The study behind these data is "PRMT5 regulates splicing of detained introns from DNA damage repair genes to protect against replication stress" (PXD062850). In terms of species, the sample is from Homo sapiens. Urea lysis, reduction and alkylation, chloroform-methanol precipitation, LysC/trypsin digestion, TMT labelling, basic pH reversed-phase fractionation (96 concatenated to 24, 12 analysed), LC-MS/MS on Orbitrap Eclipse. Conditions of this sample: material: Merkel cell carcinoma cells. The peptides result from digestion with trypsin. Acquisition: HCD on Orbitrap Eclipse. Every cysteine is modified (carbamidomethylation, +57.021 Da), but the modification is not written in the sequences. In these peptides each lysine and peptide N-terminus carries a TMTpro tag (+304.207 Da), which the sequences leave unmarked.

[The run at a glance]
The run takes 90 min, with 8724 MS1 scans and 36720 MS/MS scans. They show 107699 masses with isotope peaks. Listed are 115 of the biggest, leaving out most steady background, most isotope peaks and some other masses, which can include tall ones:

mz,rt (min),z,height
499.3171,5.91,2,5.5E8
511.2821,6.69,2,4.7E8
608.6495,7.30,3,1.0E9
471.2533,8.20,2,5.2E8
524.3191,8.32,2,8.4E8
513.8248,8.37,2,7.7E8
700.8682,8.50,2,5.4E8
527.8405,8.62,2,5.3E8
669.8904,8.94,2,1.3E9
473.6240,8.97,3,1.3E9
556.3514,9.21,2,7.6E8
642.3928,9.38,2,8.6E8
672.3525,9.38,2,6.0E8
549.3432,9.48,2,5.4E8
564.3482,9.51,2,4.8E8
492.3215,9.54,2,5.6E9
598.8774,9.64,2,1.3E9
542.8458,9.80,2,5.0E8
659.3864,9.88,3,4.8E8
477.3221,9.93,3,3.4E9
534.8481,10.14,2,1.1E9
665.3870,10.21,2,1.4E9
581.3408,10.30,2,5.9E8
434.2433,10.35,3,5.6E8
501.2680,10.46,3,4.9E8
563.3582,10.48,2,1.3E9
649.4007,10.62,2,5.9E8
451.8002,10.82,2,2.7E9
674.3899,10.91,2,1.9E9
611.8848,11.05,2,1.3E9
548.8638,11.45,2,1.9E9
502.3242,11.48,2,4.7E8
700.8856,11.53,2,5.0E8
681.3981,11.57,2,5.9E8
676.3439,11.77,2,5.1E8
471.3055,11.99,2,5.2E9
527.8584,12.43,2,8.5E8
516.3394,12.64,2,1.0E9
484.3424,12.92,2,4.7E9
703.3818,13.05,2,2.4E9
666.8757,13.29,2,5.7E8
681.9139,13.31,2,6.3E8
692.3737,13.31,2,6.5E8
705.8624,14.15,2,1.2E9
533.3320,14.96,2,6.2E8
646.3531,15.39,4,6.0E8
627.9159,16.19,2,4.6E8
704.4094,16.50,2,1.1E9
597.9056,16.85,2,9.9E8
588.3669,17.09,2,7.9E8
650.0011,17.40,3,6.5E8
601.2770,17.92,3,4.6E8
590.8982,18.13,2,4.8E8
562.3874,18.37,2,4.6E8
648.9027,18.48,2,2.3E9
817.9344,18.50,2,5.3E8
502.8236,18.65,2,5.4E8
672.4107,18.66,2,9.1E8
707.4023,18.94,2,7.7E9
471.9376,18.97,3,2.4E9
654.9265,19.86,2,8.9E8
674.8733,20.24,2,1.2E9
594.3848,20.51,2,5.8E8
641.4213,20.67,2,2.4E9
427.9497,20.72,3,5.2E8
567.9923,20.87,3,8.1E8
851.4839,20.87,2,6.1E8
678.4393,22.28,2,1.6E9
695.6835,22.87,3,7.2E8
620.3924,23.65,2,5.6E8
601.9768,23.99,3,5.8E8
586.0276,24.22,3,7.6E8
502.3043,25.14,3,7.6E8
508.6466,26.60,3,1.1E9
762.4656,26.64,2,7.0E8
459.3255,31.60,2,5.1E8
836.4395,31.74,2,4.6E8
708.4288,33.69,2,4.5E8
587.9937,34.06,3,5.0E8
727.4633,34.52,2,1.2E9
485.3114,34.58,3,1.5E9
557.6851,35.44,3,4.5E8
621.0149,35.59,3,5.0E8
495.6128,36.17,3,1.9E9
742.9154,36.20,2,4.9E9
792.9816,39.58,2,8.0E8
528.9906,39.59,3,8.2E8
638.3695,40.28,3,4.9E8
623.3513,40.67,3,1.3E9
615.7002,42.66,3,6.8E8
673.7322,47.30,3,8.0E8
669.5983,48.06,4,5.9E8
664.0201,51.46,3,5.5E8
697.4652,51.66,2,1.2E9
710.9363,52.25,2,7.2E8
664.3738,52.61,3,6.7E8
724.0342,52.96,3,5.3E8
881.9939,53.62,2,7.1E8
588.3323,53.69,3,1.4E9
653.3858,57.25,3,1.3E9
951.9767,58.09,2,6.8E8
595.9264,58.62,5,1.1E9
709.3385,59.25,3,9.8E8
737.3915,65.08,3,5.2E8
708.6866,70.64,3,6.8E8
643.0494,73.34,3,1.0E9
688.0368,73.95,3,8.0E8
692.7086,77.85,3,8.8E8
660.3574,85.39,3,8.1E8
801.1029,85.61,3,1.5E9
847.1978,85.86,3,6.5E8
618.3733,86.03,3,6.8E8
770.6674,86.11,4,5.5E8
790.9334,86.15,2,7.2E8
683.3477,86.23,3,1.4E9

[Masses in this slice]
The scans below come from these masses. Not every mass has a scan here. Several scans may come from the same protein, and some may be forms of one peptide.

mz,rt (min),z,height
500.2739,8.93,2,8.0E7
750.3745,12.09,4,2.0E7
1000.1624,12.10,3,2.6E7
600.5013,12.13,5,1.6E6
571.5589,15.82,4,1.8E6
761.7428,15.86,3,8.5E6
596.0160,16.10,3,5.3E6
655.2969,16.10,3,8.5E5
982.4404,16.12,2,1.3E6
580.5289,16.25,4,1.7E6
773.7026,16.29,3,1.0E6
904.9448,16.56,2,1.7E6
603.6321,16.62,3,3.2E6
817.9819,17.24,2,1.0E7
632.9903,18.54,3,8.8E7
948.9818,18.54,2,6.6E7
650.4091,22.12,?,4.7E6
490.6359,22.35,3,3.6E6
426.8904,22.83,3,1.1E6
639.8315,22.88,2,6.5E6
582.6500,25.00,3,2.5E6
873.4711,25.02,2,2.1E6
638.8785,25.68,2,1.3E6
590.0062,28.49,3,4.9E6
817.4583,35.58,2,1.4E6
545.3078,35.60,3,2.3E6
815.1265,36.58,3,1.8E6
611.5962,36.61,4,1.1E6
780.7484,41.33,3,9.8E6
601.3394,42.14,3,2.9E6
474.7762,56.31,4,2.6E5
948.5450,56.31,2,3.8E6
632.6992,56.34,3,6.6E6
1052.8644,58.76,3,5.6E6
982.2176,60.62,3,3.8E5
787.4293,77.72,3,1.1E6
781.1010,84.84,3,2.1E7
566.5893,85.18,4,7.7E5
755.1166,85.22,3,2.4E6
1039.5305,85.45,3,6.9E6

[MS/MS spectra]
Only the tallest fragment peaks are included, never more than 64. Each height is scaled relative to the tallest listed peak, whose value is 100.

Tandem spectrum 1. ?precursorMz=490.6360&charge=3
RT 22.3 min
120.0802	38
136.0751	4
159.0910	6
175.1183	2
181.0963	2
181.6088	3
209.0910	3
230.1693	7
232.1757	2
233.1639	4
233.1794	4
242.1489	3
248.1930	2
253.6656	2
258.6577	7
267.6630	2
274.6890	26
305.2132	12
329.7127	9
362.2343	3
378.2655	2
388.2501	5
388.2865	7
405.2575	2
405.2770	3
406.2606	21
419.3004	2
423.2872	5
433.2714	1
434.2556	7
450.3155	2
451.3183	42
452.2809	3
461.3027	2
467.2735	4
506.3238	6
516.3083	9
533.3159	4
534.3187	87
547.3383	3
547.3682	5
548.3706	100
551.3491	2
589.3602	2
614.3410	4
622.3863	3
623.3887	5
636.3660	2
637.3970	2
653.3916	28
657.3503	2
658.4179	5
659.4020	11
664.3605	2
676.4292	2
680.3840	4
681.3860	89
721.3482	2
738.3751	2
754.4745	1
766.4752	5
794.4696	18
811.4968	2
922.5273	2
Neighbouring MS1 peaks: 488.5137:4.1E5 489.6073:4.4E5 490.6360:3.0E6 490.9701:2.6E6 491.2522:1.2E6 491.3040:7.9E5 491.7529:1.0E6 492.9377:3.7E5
Likeliest peptide: TQFLQPK
P(correct): 0.99
From: DNA-directed RNA polymerase I subunit RPA1 (POLR1A, O95602)
Fragment assignments: 120.0802 -> imm. F | 242.1489 -> internal LQ | 274.6890 -> y2^2 | 305.2132 -> tag ion | 378.2655 -> a1 | 406.2606 -> b1 | 451.3183 -> y1 | 506.3238 -> a2 | 516.3083 -> b2-18 | 534.3187 -> b2 | 548.3706 -> y2 | 653.3916 -> a3 | 658.4179 -> y3-18 | 659.4020 -> y3-17 | 664.3605 -> b3-17 | 676.4292 -> y3 | 681.3860 -> b3 | 766.4752 -> a4 | 794.4696 -> b4 | 922.5273 -> b5

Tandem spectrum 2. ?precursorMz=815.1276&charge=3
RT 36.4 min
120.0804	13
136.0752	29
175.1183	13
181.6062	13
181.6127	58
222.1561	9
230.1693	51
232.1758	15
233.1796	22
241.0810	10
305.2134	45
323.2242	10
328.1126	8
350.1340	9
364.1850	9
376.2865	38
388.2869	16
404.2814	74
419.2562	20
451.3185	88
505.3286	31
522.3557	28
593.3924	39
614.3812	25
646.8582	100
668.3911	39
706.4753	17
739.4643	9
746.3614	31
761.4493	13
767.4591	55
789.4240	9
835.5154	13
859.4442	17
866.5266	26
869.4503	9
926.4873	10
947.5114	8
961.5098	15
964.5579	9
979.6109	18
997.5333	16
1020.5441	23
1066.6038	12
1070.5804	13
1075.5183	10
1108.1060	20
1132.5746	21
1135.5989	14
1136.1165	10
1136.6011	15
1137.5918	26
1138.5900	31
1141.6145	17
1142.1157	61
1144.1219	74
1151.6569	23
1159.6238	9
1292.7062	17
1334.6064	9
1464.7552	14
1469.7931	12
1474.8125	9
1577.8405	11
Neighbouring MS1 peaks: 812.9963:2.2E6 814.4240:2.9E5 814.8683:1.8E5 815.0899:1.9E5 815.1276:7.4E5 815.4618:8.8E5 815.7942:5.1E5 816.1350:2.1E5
Likeliest peptide: VTYVVIGDGRDEEIAAK
P(correct): 0.99
From: Protein phosphatase EYA3 (EYA3, Q99504)
Fragment assignments: 136.0752 -> imm. Y | 305.2134 -> tag ion | 364.1850 -> internal TYV | 376.2865 -> a1 | 404.2814 -> b1 | 451.3185 -> y1 | 505.3286 -> b2 | 522.3557 -> y2 | 593.3924 -> y3 | 646.8582 -> y9^2 | 668.3911 -> b3 | 706.4753 -> y4 | 739.4643 -> a4 | 767.4591 -> b4 | 789.4240 -> y12^2 | 835.5154 -> y5 | 866.5266 -> b5 | 869.4503 -> b13^2 | 961.5098 -> b15^2 | 964.5579 -> y6 | 979.6109 -> b6 | 1020.5441 -> y16^2 | 1151.6569 -> b8 | 1292.7062 -> y9 | 1464.7552 -> y11 | 1577.8405 -> y12

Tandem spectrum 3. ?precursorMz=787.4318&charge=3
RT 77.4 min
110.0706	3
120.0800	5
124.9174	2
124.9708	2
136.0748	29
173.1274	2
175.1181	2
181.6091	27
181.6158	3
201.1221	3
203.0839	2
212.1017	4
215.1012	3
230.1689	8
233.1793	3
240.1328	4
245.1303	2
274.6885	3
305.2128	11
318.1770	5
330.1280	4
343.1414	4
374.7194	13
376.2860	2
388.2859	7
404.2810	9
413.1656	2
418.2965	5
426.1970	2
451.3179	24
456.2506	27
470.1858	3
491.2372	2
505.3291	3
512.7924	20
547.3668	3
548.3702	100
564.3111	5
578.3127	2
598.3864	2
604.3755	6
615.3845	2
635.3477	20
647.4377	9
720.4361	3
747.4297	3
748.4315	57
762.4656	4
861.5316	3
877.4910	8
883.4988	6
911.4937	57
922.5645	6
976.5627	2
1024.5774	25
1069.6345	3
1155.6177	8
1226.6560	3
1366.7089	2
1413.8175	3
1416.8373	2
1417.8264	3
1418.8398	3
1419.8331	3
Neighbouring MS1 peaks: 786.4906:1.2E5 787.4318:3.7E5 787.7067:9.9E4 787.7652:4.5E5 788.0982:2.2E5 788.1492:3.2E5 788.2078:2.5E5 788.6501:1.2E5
Likeliest peptide: VCALYIMAGTVDDVPK
P(correct): 0.99
From: Malectin (MLEC, Q14165)
Fragment assignments: 136.0748 -> imm. Y | 173.1274 -> internal TV-28 | 201.1221 -> internal TV | 203.0839 -> internal MA | 215.1012 -> internal VD | 245.1303 -> internal IM | 274.6885 -> y2^2 | 305.2128 -> tag ion | 330.1280 -> internal VDD | 376.2860 -> a1 | 404.2810 -> b1 | 451.3179 -> y1 | 548.3702 -> y2 | 564.3111 -> b2 | 635.3477 -> b3 | 647.4377 -> y3 | 720.4361 -> a4 | 748.4315 -> b4 | 762.4656 -> y4 | 877.4910 -> y5 | 883.4988 -> a5 | 911.4937 -> b5 | 976.5627 -> y6 | 1024.5774 -> b6 | 1155.6177 -> b7 | 1226.6560 -> b8 | 1366.7089 -> b10-18

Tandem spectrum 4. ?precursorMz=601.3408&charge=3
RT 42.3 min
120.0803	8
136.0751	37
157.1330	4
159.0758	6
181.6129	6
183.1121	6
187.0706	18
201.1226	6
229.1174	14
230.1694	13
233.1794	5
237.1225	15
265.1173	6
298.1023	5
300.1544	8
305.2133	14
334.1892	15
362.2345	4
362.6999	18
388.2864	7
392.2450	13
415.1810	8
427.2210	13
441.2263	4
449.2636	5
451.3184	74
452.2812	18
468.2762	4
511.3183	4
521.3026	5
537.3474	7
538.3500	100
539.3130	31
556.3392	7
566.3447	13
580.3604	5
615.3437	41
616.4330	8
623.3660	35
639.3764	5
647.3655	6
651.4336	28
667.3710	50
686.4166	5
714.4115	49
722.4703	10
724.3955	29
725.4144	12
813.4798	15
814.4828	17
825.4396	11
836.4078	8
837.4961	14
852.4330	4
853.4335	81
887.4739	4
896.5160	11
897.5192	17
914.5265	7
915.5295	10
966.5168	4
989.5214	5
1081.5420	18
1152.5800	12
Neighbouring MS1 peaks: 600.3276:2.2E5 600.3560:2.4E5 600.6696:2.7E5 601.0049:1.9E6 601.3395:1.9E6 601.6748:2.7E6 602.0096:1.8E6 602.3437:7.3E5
Likeliest peptide: FYVVTYTGDK selected as M+1
P(correct): 0.99
From: Chromodomain-helicase-DNA-binding protein 3 (CHD3, Q12873) (or a close relative)
Fragment assignments: 120.0803 -> imm. F | 136.0751 -> imm. Y | 305.2133 -> tag ion | 451.3184 -> y1 | 452.2812 -> b1 | 566.3447 -> y2 | 615.3437 -> b2 | 623.3660 -> y3 | 686.4166 -> a3 | 714.4115 -> b3 | 813.4798 -> b4 | 814.4828 -> b4 iso1 | 887.4739 -> y5 | 896.5160 -> b5-18 | 897.5192 -> b5-18 iso1 | 914.5265 -> b5 | 915.5295 -> b5 iso1

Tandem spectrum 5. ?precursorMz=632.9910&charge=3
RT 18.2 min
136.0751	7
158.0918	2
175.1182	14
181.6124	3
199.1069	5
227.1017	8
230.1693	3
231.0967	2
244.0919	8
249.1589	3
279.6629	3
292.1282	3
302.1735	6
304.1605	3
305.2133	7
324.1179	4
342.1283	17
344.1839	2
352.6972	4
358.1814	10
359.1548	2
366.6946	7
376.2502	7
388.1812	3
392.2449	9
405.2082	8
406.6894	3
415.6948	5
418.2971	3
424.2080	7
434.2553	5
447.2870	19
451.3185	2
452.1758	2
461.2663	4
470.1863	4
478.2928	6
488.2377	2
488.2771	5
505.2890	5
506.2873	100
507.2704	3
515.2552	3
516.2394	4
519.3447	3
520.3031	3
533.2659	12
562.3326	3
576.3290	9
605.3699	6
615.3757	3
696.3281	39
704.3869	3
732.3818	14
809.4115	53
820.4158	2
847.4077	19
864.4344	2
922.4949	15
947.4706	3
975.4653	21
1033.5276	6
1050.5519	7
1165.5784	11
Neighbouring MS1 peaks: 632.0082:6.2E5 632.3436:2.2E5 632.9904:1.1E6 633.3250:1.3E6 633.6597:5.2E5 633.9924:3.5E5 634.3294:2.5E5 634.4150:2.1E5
Likeliest peptide: SNPEDQILYQTER
P(correct): 0.99
From: Malectin (MLEC, Q14165)
Fragment assignments: 136.0751 -> imm. Y | 158.0918 -> y1-17 | 175.1182 -> y1 | 199.1069 -> internal PE-28 | 227.1017 -> internal PE | 231.0967 -> internal TE | 244.0919 -> internal DQ | 292.1282 -> internal YQ | 304.1605 -> y2 | 305.2133 -> tag ion | 324.1179 -> internal PED-18 | 342.1283 -> internal PED | 359.1548 -> internal QTE | 388.1812 -> y3-17 | 392.2449 -> b1 | 405.2082 -> y3 | 470.1863 -> internal PEDQ | 478.2928 -> a2 | 488.2771 -> b2-18 | 506.2873 -> b2 | 515.2552 -> y4-18 | 516.2394 -> y4-17 | 533.2659 -> y4 | 696.3281 -> y5 | 704.3869 -> a4 | 732.3818 -> b4 | 809.4115 -> y6 | 847.4077 -> b5 | 922.4949 -> y7 | 947.4706 -> a6 | 975.4653 -> b6 | 1033.5276 -> y8-17 | 1050.5519 -> y8 | 1165.5784 -> y9

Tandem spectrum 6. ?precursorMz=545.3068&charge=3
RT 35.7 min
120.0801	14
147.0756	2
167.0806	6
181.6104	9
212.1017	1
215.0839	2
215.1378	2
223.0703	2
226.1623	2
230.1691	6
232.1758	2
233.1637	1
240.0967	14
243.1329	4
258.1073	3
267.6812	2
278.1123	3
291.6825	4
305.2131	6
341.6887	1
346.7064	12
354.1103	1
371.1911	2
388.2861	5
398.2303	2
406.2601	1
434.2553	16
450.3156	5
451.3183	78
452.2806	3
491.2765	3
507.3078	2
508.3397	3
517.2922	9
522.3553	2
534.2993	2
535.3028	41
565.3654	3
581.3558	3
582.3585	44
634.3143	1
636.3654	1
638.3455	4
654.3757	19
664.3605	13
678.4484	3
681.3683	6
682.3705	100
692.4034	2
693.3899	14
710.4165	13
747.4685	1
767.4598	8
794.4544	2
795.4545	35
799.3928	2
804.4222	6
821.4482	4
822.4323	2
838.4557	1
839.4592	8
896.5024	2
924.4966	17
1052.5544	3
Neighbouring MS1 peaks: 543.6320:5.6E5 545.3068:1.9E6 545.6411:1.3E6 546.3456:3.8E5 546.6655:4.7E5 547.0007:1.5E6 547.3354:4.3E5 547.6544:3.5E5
Likeliest peptide: ETFIEQMK
P(correct): 0.99
From: Serine/threonine-protein kinase WNK2 (WNK2, Q9Y3S1)
Fragment assignments: 120.0801 -> imm. F | 215.1378 -> internal IE-28 | 226.1623 -> y1^2 | 240.0967 -> internal EQ-18 | 243.1329 -> internal IE | 258.1073 -> internal EQ | 291.6825 -> y2^2 | 305.2131 -> tag ion | 371.1911 -> internal IEQ | 406.2601 -> a1 | 434.2553 -> b1 | 451.3183 -> y1 | 507.3078 -> a2 | 517.2922 -> b2-18 | 535.3028 -> b2 | 582.3585 -> y2 | 654.3757 -> a3 | 664.3605 -> b3-18 | 682.3705 -> b3 | 692.4034 -> y3-18 | 693.3899 -> y3-17 | 710.4165 -> y3 | 767.4598 -> a4 | 795.4545 -> b4 | 821.4482 -> y4-18 | 822.4323 -> y4-17 | 839.4592 -> y4 | 896.5024 -> a5 | 924.4966 -> b5 | 1052.5544 -> b6

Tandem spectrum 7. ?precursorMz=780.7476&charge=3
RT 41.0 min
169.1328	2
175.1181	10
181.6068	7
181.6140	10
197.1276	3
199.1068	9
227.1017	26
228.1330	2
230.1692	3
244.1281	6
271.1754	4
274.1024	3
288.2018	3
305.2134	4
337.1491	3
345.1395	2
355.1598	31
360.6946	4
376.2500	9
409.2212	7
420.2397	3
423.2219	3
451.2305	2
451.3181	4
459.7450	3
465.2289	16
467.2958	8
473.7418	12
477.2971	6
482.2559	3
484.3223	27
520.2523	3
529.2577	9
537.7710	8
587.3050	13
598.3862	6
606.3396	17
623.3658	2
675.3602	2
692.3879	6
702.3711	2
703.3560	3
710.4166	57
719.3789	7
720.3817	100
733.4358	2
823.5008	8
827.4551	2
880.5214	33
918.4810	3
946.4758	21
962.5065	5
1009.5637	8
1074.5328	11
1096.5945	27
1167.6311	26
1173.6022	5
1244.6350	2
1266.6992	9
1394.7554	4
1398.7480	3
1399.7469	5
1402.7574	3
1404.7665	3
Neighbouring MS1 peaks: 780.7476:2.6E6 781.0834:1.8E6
Likeliest peptide: ATENPEQVASEGLPEPVLR
P(correct): 0.99
From: Large ribosomal subunit protein uL4m (MRPL4, Q9BYD3)
Fragment assignments: 169.1328 -> internal PV-28 | 175.1181 -> y1 | 197.1276 -> internal PV | 199.1068 -> internal PE-28 | 227.1017 -> internal PE | 228.1330 -> internal QV | 271.1754 -> y2-17 | 274.1024 -> internal SEG | 288.2018 -> y2 | 305.2134 -> tag ion | 337.1491 -> internal PEQ-18 | 345.1395 -> internal TEN | 355.1598 -> internal PEQ | 376.2500 -> b1 | 423.2219 -> internal PEPV | 467.2958 -> y4-17 | 477.2971 -> b2 | 484.3223 -> y4 | 606.3396 -> b3 | 692.3879 -> a4 | 702.3711 -> b4-18 | 703.3560 -> b4-17 | 710.4166 -> y6 | 720.3817 -> b4 | 823.5008 -> y7 | 880.5214 -> y8 | 918.4810 -> a6 | 946.4758 -> b6 | 1009.5637 -> y9 | 1074.5328 -> b7 | 1096.5945 -> y10 | 1167.6311 -> y11 | 1173.6022 -> b8 | 1244.6350 -> b9 | 1266.6992 -> y12 | 1394.7554 -> y13

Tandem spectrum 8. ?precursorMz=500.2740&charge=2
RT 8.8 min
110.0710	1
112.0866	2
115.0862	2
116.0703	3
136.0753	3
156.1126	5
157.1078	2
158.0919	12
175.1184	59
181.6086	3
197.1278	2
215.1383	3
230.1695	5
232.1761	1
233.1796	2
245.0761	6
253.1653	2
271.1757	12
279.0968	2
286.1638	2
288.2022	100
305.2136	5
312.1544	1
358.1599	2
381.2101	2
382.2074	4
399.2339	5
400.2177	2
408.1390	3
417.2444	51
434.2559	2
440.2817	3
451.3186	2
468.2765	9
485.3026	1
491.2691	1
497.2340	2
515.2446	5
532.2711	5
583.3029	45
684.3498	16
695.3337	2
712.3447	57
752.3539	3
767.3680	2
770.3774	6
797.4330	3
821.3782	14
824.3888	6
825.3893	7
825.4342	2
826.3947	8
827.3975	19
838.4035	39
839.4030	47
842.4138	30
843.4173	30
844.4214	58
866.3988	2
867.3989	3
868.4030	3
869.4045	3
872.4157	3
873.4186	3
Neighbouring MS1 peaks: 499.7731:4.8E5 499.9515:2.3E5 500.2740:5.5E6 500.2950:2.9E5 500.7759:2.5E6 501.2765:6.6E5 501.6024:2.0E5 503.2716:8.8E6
Likeliest peptide: unknown

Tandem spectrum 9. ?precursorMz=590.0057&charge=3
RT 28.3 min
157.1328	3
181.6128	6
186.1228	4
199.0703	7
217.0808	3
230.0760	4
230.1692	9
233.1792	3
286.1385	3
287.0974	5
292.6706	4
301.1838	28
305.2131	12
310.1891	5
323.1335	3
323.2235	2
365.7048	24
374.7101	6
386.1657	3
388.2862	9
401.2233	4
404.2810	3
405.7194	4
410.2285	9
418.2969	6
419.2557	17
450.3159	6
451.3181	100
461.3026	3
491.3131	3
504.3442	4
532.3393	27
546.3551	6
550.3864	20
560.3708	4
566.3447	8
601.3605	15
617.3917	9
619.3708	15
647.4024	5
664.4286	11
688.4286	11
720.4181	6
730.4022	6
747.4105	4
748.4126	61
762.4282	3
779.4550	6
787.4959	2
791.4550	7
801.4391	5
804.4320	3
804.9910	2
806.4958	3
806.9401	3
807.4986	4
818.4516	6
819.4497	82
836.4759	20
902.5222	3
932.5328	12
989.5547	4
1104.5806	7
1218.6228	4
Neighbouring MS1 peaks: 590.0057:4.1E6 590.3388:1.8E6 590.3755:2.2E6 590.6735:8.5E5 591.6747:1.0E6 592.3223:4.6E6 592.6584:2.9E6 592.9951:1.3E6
Likeliest peptide: NLSEALGDNVK
P(correct): 0.99
From: Transcriptional adapter 1 (TADA1, Q96BN2)
Fragment assignments: 199.0703 -> internal SE-18 | 217.0808 -> internal SE | 230.0760 -> internal DN | 286.1385 -> internal LGD | 287.0974 -> internal GDN | 305.2131 -> tag ion | 386.1657 -> internal GDNV | 410.2285 -> y5-17^2 | 419.2557 -> b1 | 451.3181 -> y1 | 504.3442 -> a2 | 532.3393 -> b2 | 550.3864 -> y2 | 601.3605 -> b3-18 | 619.3708 -> b3 | 647.4024 -> y3-17 | 664.4286 -> y3 | 720.4181 -> a4 | 730.4022 -> b4-18 | 748.4126 -> b4 | 762.4282 -> y4-17 | 779.4550 -> y4 | 791.4550 -> a5 | 801.4391 -> b5-18 | 819.4497 -> b5 | 836.4759 -> y5 | 932.5328 -> b6 | 989.5547 -> b7 | 1104.5806 -> b8 | 1218.6228 -> b9

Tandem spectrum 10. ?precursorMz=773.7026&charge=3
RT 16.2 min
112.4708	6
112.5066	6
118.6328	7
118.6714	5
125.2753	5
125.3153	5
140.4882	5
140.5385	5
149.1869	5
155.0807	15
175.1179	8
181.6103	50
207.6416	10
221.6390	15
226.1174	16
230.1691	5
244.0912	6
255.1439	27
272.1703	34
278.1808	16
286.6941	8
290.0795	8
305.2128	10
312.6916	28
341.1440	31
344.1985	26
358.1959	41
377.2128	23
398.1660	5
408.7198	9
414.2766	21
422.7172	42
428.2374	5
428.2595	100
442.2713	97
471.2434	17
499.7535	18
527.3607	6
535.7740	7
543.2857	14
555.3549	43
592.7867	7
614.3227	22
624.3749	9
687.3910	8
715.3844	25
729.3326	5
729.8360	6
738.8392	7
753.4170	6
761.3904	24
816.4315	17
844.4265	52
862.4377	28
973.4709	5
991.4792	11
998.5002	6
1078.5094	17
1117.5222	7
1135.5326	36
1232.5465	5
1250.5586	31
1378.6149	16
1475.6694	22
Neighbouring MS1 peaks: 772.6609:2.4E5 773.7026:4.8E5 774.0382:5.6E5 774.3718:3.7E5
Likeliest peptide: HLCEPGADGSETFADGVPR
P(correct): 0.99
From: Chromodomain-helicase-DNA-binding protein 3 (CHD3, Q12873)
Fragment assignments: 155.0807 -> internal PG | 175.1179 -> y1 | 221.6390 -> b1^2 | 226.1174 -> internal PGA | 244.0912 -> internal GAD | 255.1439 -> y2-17 | 272.1703 -> y2 | 278.1808 -> b2^2 | 290.0795 -> internal CE | 305.2128 -> tag ion | 341.1440 -> internal PGAD | 358.1959 -> b3^2 | 398.1660 -> internal PGADG | 414.2766 -> a1 | 422.7172 -> b4^2 | 428.2595 -> y4 | 442.2713 -> b1 | 471.2434 -> b5^2 | 499.7535 -> b6^2 | 527.3607 -> a2 | 543.2857 -> y5 | 555.3549 -> b2 | 592.7867 -> b8^2 | 614.3227 -> y6 | 687.3910 -> a3 | 715.3844 -> b3 | 729.3326 -> b11^2 | 729.8360 -> b11^2 iso1 | 761.3904 -> y7 | 816.4315 -> a4 | 844.4265 -> b4 | 862.4377 -> y8 | 973.4709 -> y9-18 | 991.4792 -> y9 | 998.5002 -> b6 | 1078.5094 -> y10 | 1117.5222 -> y11-18 | 1135.5326 -> y11 | 1232.5465 -> y12-18 | 1250.5586 -> y12 | 1378.6149 -> y14 | 1475.6694 -> y15

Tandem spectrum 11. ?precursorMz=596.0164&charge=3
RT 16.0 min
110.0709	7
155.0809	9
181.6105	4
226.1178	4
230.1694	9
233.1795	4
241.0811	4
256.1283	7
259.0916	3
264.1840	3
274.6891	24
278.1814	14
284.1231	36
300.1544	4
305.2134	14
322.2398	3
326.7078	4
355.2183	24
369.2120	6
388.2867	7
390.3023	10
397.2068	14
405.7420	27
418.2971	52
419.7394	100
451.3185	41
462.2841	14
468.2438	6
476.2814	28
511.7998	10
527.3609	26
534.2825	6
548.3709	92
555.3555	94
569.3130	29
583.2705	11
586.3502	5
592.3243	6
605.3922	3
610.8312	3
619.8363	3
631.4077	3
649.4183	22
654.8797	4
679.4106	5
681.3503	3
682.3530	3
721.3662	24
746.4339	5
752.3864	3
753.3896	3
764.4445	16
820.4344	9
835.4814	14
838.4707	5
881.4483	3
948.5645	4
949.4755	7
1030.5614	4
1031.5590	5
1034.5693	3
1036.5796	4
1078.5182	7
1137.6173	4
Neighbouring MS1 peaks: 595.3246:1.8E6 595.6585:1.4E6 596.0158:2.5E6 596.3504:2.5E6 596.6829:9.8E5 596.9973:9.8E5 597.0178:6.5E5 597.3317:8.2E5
Likeliest peptide: LHPGELADTPK
P(correct): 0.99
From: Metal-response element-binding transcription factor 2 (MTF2, Q9Y483)
Fragment assignments: 110.0709 -> imm. H | 155.0809 -> internal PG | 274.6891 -> y2^2 | 278.1814 -> b2^2 | 284.1231 -> internal PGE | 300.1544 -> internal GEL | 305.2134 -> tag ion | 326.7078 -> b3^2 | 355.2183 -> b4^2 | 390.3023 -> a1 | 397.2068 -> internal PGEL | 418.2971 -> b1 | 419.7394 -> b5^2 | 451.3185 -> y1 | 468.2438 -> internal PGELA | 476.2814 -> b6^2 | 511.7998 -> b7^2 | 527.3609 -> a2 | 548.3709 -> y2 | 555.3555 -> b2 | 569.3130 -> b8^2 | 583.2705 -> internal PGELAD | 610.8312 -> b9-18^2 | 619.8363 -> b9^2 | 631.4077 -> y3-18 | 649.4183 -> y3 | 746.4339 -> y4-18 | 764.4445 -> y4 | 835.4814 -> y5 | 838.4707 -> b5 | 948.5645 -> y6 | 1137.6173 -> b8

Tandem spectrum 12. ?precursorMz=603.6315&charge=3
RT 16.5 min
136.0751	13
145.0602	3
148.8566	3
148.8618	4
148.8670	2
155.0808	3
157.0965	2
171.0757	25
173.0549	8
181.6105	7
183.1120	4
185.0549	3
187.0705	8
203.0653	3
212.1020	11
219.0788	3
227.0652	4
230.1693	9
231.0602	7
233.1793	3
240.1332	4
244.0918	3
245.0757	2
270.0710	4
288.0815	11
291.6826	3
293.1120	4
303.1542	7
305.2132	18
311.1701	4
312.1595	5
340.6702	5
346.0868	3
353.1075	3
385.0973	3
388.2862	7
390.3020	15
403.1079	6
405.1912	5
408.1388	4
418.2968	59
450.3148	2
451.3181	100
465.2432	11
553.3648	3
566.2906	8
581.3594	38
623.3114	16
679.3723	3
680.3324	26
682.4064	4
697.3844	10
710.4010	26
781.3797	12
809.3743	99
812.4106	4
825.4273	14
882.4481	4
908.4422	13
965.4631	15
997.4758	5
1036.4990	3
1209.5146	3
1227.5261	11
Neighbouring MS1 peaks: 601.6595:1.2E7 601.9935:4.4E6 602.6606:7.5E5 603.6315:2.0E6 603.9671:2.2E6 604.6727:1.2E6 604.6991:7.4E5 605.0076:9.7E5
Likeliest peptide: IYEDGDDDMK
P(correct): 0.99
From: Calcyclin-binding protein (CACYBP, Q9HB71)
Fragment assignments: 136.0751 -> imm. Y | 145.0602 -> internal DG-28 | 173.0549 -> internal DG | 203.0653 -> internal DD-28 | 227.0652 -> internal ED-18 | 231.0602 -> internal DD | 245.0757 -> internal ED | 288.0815 -> internal DGD | 291.6826 -> y2^2 | 293.1120 -> internal YE | 305.2132 -> tag ion | 346.0868 -> internal DDD | 390.3020 -> a1 | 403.1079 -> internal DGDD | 408.1388 -> internal YED | 418.2968 -> b1 | 451.3181 -> y1 | 553.3648 -> a2 | 581.3594 -> b2 | 679.3723 -> y3-18 | 682.4064 -> a3 | 697.3844 -> y3 | 710.4010 -> b3 | 812.4106 -> y4 | 825.4273 -> b4 | 882.4481 -> b5 | 997.4758 -> b6 | 1209.5146 -> b8-18 | 1227.5261 -> b8

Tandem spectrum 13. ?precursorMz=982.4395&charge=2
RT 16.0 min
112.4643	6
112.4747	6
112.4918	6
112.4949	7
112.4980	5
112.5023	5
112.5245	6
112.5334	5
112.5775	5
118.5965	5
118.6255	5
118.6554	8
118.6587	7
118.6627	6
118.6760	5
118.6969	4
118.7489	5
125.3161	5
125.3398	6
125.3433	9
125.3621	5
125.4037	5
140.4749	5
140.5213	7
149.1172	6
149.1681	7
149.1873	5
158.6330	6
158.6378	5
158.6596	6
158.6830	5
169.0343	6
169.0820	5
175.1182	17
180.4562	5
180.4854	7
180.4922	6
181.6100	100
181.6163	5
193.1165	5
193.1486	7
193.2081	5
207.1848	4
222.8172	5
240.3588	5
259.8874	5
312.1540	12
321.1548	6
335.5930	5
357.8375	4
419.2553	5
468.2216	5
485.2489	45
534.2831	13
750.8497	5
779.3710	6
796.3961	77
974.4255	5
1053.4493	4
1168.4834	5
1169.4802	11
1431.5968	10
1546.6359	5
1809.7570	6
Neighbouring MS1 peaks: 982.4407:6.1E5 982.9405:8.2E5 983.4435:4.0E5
Likeliest peptide: NDGTCNSDPVDFYR
P(correct): 0.90
From: Slit homolog 2 protein (SLIT2, O94813)
Fragment assignments: 175.1182 -> y1 | 312.1540 -> internal DPV | 321.1548 -> y2-17 | 419.2553 -> b1 | 468.2216 -> y3-17 | 485.2489 -> y3 | 534.2831 -> b2 | 779.3710 -> y6-17 | 796.3961 -> y6 | 1053.4493 -> b7 | 1168.4834 -> b8

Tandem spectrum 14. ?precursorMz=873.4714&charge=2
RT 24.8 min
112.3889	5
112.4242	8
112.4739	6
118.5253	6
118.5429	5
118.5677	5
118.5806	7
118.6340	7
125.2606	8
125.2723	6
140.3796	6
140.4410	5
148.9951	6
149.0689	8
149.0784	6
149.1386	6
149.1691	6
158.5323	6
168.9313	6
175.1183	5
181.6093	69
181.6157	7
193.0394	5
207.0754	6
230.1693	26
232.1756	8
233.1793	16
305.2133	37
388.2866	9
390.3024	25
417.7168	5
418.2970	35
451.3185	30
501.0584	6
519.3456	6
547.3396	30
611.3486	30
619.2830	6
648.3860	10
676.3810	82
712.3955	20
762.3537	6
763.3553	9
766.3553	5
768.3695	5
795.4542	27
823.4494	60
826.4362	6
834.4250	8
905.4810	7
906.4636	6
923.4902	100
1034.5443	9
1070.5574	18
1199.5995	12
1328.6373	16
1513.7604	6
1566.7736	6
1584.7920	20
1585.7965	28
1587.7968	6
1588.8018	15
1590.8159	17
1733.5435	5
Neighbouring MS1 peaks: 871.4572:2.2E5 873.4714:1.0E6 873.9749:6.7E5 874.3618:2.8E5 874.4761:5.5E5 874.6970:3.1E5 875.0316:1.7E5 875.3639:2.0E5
Likeliest peptide: LEEFPNTCK
P(correct): 0.99
From: Lon protease homolog 2, peroxisomal (LONP2, Q86WA8)
Fragment assignments: 305.2133 -> tag ion | 390.3024 -> a1 | 418.2970 -> b1 | 451.3185 -> y1 | 519.3456 -> a2 | 547.3396 -> b2 | 611.3486 -> y2 | 648.3860 -> a3 | 676.3810 -> b3 | 712.3955 -> y3 | 795.4542 -> a4 | 823.4494 -> b4 | 826.4362 -> y4 | 905.4810 -> y5-18 | 906.4636 -> y5-17 | 923.4902 -> y5 | 1034.5443 -> b6 | 1070.5574 -> y6 | 1199.5995 -> y7 | 1328.6373 -> y8

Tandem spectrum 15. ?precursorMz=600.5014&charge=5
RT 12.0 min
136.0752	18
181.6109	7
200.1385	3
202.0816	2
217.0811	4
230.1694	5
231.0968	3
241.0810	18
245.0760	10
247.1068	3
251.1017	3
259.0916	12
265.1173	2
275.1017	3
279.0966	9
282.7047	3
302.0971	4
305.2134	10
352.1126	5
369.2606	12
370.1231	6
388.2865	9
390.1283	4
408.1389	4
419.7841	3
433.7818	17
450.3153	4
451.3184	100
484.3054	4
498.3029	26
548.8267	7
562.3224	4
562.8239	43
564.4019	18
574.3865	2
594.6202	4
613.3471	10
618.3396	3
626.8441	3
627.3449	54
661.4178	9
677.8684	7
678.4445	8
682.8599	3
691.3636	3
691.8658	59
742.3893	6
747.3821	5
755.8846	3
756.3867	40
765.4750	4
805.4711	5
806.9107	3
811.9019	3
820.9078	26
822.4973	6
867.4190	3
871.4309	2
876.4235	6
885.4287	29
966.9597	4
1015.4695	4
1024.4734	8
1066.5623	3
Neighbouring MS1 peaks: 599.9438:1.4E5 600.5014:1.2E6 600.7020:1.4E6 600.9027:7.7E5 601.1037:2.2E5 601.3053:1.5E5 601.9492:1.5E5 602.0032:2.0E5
Likeliest peptide: KEEEEEEEEYDEGSNLK
P(correct): 0.99
From: Malectin (MLEC, Q14165)
Fragment assignments: 136.0752 -> imm. Y | 202.0816 -> internal SN | 217.0811 -> internal DE-28 | 231.0968 -> internal EE-28 | 241.0810 -> internal EE-18 | 245.0760 -> internal DE | 251.1017 -> internal YD-28 | 259.0916 -> internal EE | 279.0966 -> internal YD | 282.7047 -> y2^2 | 302.0971 -> internal DEG | 305.2134 -> tag ion | 369.2606 -> b1^2 | 390.1283 -> internal EYD-18 | 408.1389 -> internal EYD | 433.7818 -> b2^2 | 451.3184 -> y1 | 498.3029 -> b3^2 | 562.8239 -> b4^2 | 564.4019 -> y2 | 618.3396 -> b5-18^2 | 627.3449 -> b5^2 | 661.4178 -> y3-17 | 678.4445 -> y3 | 682.8599 -> b6-18^2 | 691.8658 -> b6^2 | 747.3821 -> b7-18^2 | 756.3867 -> b7^2 | 765.4750 -> y4 | 805.4711 -> y5-17 | 811.9019 -> b8-18^2 | 820.9078 -> b8^2 | 822.4973 -> y5 | 876.4235 -> b9-18^2 | 885.4287 -> b9^2 | 966.9597 -> b10^2 | 1015.4695 -> b11-18^2 | 1024.4734 -> b11^2 | 1066.5623 -> y7

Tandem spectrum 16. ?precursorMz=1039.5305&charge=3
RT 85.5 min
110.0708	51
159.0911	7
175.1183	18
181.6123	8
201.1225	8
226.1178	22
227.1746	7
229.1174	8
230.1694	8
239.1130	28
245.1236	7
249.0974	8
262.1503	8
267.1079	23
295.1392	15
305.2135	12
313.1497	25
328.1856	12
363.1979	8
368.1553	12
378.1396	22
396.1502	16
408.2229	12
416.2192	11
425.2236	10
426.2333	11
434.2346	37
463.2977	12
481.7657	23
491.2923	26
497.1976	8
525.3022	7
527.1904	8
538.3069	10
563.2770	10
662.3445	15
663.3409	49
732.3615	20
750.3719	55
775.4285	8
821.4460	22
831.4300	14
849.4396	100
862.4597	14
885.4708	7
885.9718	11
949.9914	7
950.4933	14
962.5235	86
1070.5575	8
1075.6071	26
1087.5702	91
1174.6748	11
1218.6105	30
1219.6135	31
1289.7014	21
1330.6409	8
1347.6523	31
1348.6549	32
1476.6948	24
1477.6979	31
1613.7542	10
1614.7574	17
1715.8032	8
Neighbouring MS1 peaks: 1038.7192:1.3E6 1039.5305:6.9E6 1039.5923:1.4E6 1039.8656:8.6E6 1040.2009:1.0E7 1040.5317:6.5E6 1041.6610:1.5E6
Likeliest peptide: WGDSVLLVDLTHEEMPQSIVEATSR
P(correct): 0.99
From: Large ribosomal subunit protein uL4m (MRPL4, Q9BYD3)
Fragment assignments: 110.0708 -> imm. H | 159.0911 -> imm. W | 175.1183 -> y1 | 201.1225 -> internal SI | 226.1178 -> internal PQ | 227.1746 -> internal LL | 229.1174 -> internal DL | 239.1130 -> internal TH | 245.1236 -> y2-17 | 249.0974 -> internal HE-18 | 262.1503 -> y2 | 267.1079 -> internal HE | 295.1392 -> internal PQS-18 | 305.2135 -> tag ion | 313.1497 -> internal PQS | 328.1856 -> internal LVD | 363.1979 -> y3 | 368.1553 -> internal THE | 378.1396 -> internal HEE-18 | 396.1502 -> internal HEE | 416.2192 -> y4-18 | 426.2333 -> internal PQSI | 434.2346 -> y4 | 463.2977 -> a1 | 491.2923 -> b1 | 497.1976 -> internal THEE | 525.3022 -> internal PQSIV | 527.1904 -> internal HEEM | 563.2770 -> y5 | 662.3445 -> y6 | 663.3409 -> b3 | 732.3615 -> b4-18 | 750.3719 -> b4 | 775.4285 -> y7 | 821.4460 -> a5 | 831.4300 -> b5-18 | 849.4396 -> b5 | 862.4597 -> y8 | 885.4708 -> b13^2 | 885.9718 -> b13^2 iso1 | 949.9914 -> b14^2 | 950.4933 -> b14^2 iso1 | 962.5235 -> b6 | 1075.6071 -> b7 | 1087.5702 -> y10 | 1174.6748 -> b8 | 1218.6105 -> y11 | 1219.6135 -> b19-17^2 | 1289.7014 -> b9 | 1347.6523 -> y12 | 1348.6549 -> y12 iso1 | 1476.6948 -> y13 | 1477.6979 -> y13 iso1 | 1613.7542 -> y14 | 1614.7574 -> y14 iso1

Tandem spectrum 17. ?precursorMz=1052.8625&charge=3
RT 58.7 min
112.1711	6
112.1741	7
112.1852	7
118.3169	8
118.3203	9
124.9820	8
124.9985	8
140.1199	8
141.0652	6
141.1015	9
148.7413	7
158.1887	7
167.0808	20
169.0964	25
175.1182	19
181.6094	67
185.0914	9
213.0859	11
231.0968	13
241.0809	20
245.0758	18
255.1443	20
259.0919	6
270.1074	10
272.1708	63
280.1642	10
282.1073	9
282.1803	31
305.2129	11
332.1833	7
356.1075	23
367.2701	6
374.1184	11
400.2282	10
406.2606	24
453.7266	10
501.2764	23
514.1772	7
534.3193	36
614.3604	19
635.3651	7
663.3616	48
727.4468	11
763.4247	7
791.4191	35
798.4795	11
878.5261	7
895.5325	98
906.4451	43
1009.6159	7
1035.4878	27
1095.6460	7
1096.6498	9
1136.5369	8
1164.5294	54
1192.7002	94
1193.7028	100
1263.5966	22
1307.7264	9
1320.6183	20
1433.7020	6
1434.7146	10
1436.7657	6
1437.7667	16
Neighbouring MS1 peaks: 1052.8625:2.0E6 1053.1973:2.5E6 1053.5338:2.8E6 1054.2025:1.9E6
Likeliest peptide: TQEQDEEVGLGTEEDPSLPALLTQPR
P(correct): 0.99
From: DNA-directed RNA polymerase I subunit RPA1 (POLR1A, O95602)
Fragment assignments: 141.1015 -> internal PA-28 | 167.0808 -> internal PS-18 | 169.0964 -> internal PA | 175.1182 -> y1 | 185.0914 -> internal PS | 213.0859 -> internal DP | 231.0968 -> internal TE | 241.0809 -> internal EE-18 | 245.0758 -> internal DE | 255.1443 -> y2-17 | 259.0919 -> internal EE | 272.1708 -> y2 | 282.1803 -> internal LPA | 305.2129 -> tag ion | 356.1075 -> internal DEE-18 | 374.1184 -> internal DEE | 400.2282 -> y3 | 406.2606 -> b1 | 501.2764 -> y4 | 534.3193 -> b2 | 614.3604 -> y5 | 635.3651 -> a3 | 663.3616 -> b3 | 727.4468 -> y6 | 763.4247 -> a4 | 791.4191 -> b4 | 798.4795 -> y7 | 895.5325 -> y8 | 906.4451 -> b5 | 1035.4878 -> b6 | 1095.6460 -> y10 | 1096.6498 -> y10 iso1 | 1136.5369 -> a7 | 1164.5294 -> b7 | 1192.7002 -> y11 | 1193.7028 -> y11 iso1 | 1263.5966 -> b8 | 1307.7264 -> y12 | 1320.6183 -> b9 | 1433.7020 -> b10 | 1434.7146 -> b10 iso1 | 1436.7657 -> y13

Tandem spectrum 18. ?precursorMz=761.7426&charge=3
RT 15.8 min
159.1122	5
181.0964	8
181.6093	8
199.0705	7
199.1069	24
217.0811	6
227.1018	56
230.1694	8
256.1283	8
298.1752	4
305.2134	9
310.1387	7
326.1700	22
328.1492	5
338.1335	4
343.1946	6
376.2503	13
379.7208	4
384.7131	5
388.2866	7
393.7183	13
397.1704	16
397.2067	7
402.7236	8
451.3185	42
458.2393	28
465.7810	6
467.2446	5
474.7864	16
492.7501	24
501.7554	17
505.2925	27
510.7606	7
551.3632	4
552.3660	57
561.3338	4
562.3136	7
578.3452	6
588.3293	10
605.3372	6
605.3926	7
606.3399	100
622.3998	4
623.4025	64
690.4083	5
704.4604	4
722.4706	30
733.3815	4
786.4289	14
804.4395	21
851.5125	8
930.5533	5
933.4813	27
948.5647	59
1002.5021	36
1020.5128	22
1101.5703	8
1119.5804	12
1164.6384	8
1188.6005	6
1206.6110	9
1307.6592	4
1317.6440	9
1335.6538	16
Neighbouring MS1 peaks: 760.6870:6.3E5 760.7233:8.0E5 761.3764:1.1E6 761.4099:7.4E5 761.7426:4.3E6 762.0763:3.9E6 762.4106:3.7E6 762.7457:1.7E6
Likeliest peptide: AETPTESVSEPEVATK
P(correct): 0.99
From: DNA ligase 1 (LIG1, P18858)
Fragment assignments: 181.0964 -> internal TP-18 | 199.0705 -> internal ES-18 | 199.1069 -> internal TP | 217.0811 -> internal ES | 227.1018 -> internal EP | 305.2134 -> tag ion | 310.1387 -> internal ETP-18 | 326.1700 -> internal PEV | 328.1492 -> internal ETP | 376.2503 -> b1 | 397.2067 -> internal PEVA | 451.3185 -> y1 | 465.7810 -> y6-18^2 | 474.7864 -> y6^2 | 505.2925 -> b2 | 552.3660 -> y2 | 578.3452 -> a3 | 588.3293 -> b3-18 | 605.3926 -> y3-18 | 606.3399 -> b3 | 623.4025 -> y3 | 704.4604 -> y4-18 | 722.4706 -> y4 | 786.4289 -> b5-18 | 804.4395 -> b5 | 851.5125 -> y5 | 930.5533 -> y6-18 | 933.4813 -> b6 | 948.5647 -> y6 | 1002.5021 -> b7-18 | 1020.5128 -> b7 | 1101.5703 -> b8-18 | 1119.5804 -> b8 | 1164.6384 -> y8 | 1188.6005 -> b9-18 | 1206.6110 -> b9 | 1307.6592 -> a10 | 1317.6440 -> b10-18 | 1335.6538 -> b10

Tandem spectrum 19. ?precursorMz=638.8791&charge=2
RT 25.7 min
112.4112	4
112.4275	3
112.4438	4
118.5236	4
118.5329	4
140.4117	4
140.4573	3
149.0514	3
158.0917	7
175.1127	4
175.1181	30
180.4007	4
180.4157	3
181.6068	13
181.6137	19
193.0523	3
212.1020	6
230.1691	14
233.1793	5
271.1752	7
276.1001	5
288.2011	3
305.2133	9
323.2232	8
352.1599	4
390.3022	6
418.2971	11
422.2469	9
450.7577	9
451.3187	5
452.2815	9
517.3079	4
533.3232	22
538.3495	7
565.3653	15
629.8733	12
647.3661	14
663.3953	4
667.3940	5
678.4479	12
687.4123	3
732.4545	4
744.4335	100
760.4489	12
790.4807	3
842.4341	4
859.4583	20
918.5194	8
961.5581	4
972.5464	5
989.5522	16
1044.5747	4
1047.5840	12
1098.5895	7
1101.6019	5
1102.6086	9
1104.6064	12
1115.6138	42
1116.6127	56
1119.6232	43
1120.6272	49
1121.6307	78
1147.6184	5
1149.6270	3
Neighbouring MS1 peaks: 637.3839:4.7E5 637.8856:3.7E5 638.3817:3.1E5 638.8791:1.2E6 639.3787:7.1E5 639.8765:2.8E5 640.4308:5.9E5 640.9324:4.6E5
Likeliest peptide: IDGGITGALR
P(correct): 0.99
From: Chromodomain-helicase-DNA-binding protein 3 (CHD3, Q12873)
Fragment assignments: 158.0917 -> y1-17 | 175.1181 -> y1 | 271.1752 -> y2-17 | 288.2011 -> y2 | 305.2133 -> tag ion | 390.3022 -> a1 | 418.2971 -> b1 | 517.3079 -> y5 | 533.3232 -> b2 | 629.8733 -> precursor-18^2 | 647.3661 -> b4 | 687.4123 -> y7 | 732.4545 -> a5 | 744.4335 -> y8 | 760.4489 -> b5 | 842.4341 -> y9-17 | 859.4583 -> y9 | 918.5194 -> b7 | 961.5581 -> a8 | 989.5522 -> b8

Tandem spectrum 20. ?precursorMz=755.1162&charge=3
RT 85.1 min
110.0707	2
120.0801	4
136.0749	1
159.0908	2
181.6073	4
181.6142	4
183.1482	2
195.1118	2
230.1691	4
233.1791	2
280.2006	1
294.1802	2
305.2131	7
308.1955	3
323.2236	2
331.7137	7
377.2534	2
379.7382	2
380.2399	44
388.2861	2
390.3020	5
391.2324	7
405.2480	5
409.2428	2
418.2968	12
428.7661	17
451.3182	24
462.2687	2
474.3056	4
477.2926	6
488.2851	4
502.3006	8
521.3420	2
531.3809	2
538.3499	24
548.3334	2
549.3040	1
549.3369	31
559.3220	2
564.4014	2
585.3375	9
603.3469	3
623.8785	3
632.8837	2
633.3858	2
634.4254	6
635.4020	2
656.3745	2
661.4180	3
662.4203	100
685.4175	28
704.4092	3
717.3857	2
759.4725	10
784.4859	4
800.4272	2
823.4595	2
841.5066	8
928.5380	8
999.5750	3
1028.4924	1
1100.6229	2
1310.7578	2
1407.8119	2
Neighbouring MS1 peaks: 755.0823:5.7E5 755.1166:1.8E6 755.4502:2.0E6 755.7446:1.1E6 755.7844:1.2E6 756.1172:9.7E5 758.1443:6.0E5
Likeliest peptide: LMLPPPPLTASGVFSK
P(correct): 0.99
From: DNA ligase 1 (LIG1, P18858)
Fragment assignments: 120.0801 -> imm. F | 195.1118 -> internal PP | 305.2131 -> tag ion | 308.1955 -> internal LPP | 390.3020 -> a1 | 405.2480 -> internal LPPP | 409.2428 -> internal PPLT | 418.2968 -> b1 | 451.3182 -> y1 | 502.3006 -> internal PPPPL | 521.3420 -> a2 | 538.3499 -> y2 | 549.3369 -> b2 | 603.3469 -> internal PPPPLT | 634.4254 -> a3 | 662.4203 -> b3 | 685.4175 -> y3 | 704.4092 -> y11^2 | 759.4725 -> b4 | 784.4859 -> y4 | 841.5066 -> y5 | 928.5380 -> y6 | 999.5750 -> y7 | 1100.6229 -> y8 | 1310.7578 -> y10 | 1407.8119 -> y11

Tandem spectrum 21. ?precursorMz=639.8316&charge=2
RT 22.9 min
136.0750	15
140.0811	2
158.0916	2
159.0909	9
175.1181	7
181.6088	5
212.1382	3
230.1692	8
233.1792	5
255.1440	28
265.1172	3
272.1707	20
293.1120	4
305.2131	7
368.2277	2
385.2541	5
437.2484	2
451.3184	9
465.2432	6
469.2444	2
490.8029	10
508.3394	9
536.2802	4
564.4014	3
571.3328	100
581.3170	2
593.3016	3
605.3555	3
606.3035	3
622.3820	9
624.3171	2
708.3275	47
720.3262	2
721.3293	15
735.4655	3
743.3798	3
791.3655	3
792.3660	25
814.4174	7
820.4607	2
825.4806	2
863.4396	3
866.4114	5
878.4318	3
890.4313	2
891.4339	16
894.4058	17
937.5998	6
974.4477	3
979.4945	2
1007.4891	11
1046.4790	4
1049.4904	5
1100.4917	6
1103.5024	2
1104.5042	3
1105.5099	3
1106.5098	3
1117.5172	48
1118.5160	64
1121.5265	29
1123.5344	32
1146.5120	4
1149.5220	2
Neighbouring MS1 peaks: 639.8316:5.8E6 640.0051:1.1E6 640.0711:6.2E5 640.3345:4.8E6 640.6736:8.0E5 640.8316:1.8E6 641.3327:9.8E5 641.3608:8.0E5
Likeliest peptide: CAGDWLPR
P(correct): 0.99
From: Alpha-1,3/1,6-mannosyltransferase ALG2 (ALG2, Q9H553)
Fragment assignments: 158.0916 -> y1-17 | 159.0909 -> imm. W | 175.1181 -> y1 | 255.1440 -> y2-17 | 272.1707 -> y2 | 305.2131 -> tag ion | 368.2277 -> y3-17 | 385.2541 -> y3 | 437.2484 -> a1 | 465.2432 -> b1 | 536.2802 -> b2 | 571.3328 -> y4 | 593.3016 -> b3 | 708.3275 -> b4 | 743.3798 -> y6 | 814.4174 -> y7 | 866.4114 -> a5 | 894.4058 -> b5 | 979.4945 -> a6 | 1007.4891 -> b6

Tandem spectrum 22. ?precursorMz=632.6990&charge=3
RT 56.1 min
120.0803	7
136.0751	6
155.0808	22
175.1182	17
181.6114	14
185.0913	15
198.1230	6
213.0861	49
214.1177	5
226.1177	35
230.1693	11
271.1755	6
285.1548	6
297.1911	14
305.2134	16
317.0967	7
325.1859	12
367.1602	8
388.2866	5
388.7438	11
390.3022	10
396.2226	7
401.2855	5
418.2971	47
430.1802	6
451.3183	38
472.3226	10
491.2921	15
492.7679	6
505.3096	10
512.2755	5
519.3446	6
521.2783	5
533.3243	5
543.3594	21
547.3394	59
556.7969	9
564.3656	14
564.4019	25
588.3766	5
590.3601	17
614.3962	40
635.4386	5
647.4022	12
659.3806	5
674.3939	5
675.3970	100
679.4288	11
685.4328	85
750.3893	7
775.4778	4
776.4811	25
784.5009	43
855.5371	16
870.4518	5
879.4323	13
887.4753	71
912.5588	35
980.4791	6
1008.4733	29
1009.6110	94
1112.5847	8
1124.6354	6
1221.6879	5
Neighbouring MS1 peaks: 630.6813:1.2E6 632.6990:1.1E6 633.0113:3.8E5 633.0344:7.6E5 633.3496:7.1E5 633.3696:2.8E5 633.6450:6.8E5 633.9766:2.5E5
Likeliest peptide: LEQPDPGAVAAAAILR
P(correct): 0.99
From: Triokinase/FMN cyclase (TKFC, Q3LXA3)
Fragment assignments: 155.0808 -> internal PG | 175.1182 -> y1 | 185.0913 -> internal PD-28 | 198.1230 -> internal QP-28 | 213.0861 -> internal PD | 214.1177 -> internal AAA | 226.1177 -> internal QP | 271.1755 -> y2-17 | 285.1548 -> internal AAAA | 305.2134 -> tag ion | 325.1859 -> internal PGAV | 367.1602 -> internal PDPG | 390.3022 -> a1 | 396.2226 -> internal PGAVA | 401.2855 -> y3 | 418.2971 -> b1 | 472.3226 -> y4 | 505.3096 -> y11^2 | 519.3446 -> a2 | 543.3594 -> y5 | 547.3394 -> b2 | 614.3962 -> y6 | 647.4022 -> a3 | 675.3970 -> b3 | 685.4328 -> y7 | 784.5009 -> y8 | 855.5371 -> y9 | 870.4518 -> b5-17 | 887.4753 -> b5 | 912.5588 -> y10 | 1009.6110 -> y11 | 1112.5847 -> b8 | 1124.6354 -> y12 | 1221.6879 -> y13

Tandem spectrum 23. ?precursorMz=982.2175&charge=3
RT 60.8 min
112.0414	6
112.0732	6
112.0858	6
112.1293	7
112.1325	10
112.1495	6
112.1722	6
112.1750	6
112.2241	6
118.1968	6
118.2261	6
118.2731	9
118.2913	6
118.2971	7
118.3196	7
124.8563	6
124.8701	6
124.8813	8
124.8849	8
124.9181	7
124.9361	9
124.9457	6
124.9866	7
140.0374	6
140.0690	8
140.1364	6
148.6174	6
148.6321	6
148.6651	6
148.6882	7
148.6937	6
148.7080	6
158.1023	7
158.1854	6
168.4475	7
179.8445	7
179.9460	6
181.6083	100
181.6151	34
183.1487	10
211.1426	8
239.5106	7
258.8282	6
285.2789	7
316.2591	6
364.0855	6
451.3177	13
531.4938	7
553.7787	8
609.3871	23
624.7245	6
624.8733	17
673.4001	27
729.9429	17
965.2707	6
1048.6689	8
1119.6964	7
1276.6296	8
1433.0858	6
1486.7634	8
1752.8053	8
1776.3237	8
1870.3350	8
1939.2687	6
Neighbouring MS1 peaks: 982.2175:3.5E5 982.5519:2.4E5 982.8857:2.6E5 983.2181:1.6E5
Likeliest peptide: DKPVAEPIPICSFCLGTK
P(correct): 0.90
From: Histone acetyltransferase KAT6A (KAT6A, Q92794)
Fragment assignments: 451.3177 -> y1 | 609.3871 -> y3 | 624.8733 -> b6^2 | 673.4001 -> b7^2 | 729.9429 -> b8^2 | 1048.6689 -> b4 | 1119.6964 -> b5 | 1276.6296 -> y8 | 1486.7634 -> y10

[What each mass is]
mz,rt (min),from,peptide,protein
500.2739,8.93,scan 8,unknown,-
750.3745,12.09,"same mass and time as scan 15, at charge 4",KEEEEEEEEYDEGSNLK,MLEC
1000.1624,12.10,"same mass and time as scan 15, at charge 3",KEEEEEEEEYDEGSNLK,MLEC
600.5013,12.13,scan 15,KEEEEEEEEYDEGSNLK,MLEC
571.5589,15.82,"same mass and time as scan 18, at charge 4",AETPTESVSEPEVATK,LIG1
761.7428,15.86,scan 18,AETPTESVSEPEVATK,LIG1
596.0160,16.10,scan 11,LHPGELADTPK,MTF2
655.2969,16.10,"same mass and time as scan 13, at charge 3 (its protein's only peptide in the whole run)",NDGTCNSDPVDFYR,SLIT2 (rests on one peptide)
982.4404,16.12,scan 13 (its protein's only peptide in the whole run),NDGTCNSDPVDFYR,SLIT2 (rests on one peptide)
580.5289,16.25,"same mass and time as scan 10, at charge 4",HLCEPGADGSETFADGVPR,CHD3
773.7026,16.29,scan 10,HLCEPGADGSETFADGVPR,CHD3
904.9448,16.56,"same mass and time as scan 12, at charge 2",IYEDGDDDMK,CACYBP
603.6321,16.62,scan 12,IYEDGDDDMK,CACYBP
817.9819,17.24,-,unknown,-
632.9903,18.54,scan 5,SNPEDQILYQTER,MLEC
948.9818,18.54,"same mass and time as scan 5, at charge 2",SNPEDQILYQTER,MLEC
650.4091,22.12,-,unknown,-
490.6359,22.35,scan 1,TQFLQPK,POLR1A
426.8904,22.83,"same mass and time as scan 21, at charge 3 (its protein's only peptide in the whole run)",CAGDWLPR,ALG2 (rests on one peptide)
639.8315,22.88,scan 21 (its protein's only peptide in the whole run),CAGDWLPR,ALG2 (rests on one peptide)
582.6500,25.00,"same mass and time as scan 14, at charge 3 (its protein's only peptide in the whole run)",LEEFPNTCK,LONP2 (rests on one peptide)
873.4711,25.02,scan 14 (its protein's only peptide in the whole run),LEEFPNTCK,LONP2 (rests on one peptide)
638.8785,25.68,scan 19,IDGGITGALR,CHD3
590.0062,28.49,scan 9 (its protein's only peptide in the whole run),NLSEALGDNVK,TADA1 (rests on one peptide)
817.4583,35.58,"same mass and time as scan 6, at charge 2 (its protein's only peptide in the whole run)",ETFIEQMK,WNK2 (rests on one peptide)
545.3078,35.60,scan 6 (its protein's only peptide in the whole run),ETFIEQMK,WNK2 (rests on one peptide)
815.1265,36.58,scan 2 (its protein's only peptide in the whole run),VTYVVIGDGRDEEIAAK,EYA3 (rests on one peptide)
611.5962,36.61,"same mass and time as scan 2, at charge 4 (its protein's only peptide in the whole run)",VTYVVIGDGRDEEIAAK,EYA3 (rests on one peptide)
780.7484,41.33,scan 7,ATENPEQVASEGLPEPVLR,MRPL4
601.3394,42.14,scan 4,FYVVTYTGDK selected as M+1,CHD3 (or a close relative)
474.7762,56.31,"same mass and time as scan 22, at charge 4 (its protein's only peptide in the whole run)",LEQPDPGAVAAAAILR,TKFC (rests on one peptide)
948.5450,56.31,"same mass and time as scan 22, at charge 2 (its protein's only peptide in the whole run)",LEQPDPGAVAAAAILR,TKFC (rests on one peptide)
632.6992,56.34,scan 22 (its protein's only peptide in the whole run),LEQPDPGAVAAAAILR,TKFC (rests on one peptide)
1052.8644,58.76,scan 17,TQEQDEEVGLGTEEDPSLPALLTQPR,POLR1A
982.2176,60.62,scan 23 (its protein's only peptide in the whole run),DKPVAEPIPICSFCLGTK,KAT6A (rests on one peptide)
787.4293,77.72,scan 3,VCALYIMAGTVDDVPK,MLEC
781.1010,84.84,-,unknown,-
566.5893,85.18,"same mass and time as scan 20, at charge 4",LMLPPPPLTASGVFSK,LIG1
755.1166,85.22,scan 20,LMLPPPPLTASGVFSK,LIG1
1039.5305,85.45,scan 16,WGDSVLLVDLTHEEMPQSIVEATSR,MRPL4

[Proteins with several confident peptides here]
- Scans 1 and 17: 2 peptides of DNA-directed RNA polymerase I subunit RPA1 (POLR1A, O95602). These scans cover residues 1029-1035 and 1459-1484 of its 1720 residues.
- Scans 3, 5 and 15: 3 peptides of Malectin (MLEC, Q14165). These scans cover residues 91-103, 205-220 and 230-246 of its 292 residues.
- Scans 4, 10 and 19: 3 peptides of Chromodomain-helicase-DNA-binding protein 3 (CHD3, Q12873). These scans cover residues 811-820, 1106-1115 and 1462-1480 of its 2000 residues. 1 of the peptides could also come from a close relative.
- Scans 7 and 16: 2 peptides of Large ribosomal subunit protein uL4m (MRPL4, Q9BYD3). These scans cover residues 31-49 and 212-236 of its 311 residues.
- Scans 18 and 20: 2 peptides of DNA ligase 1 (LIG1, P18858). These scans cover residues 193-208 and 392-407 of its 919 residues.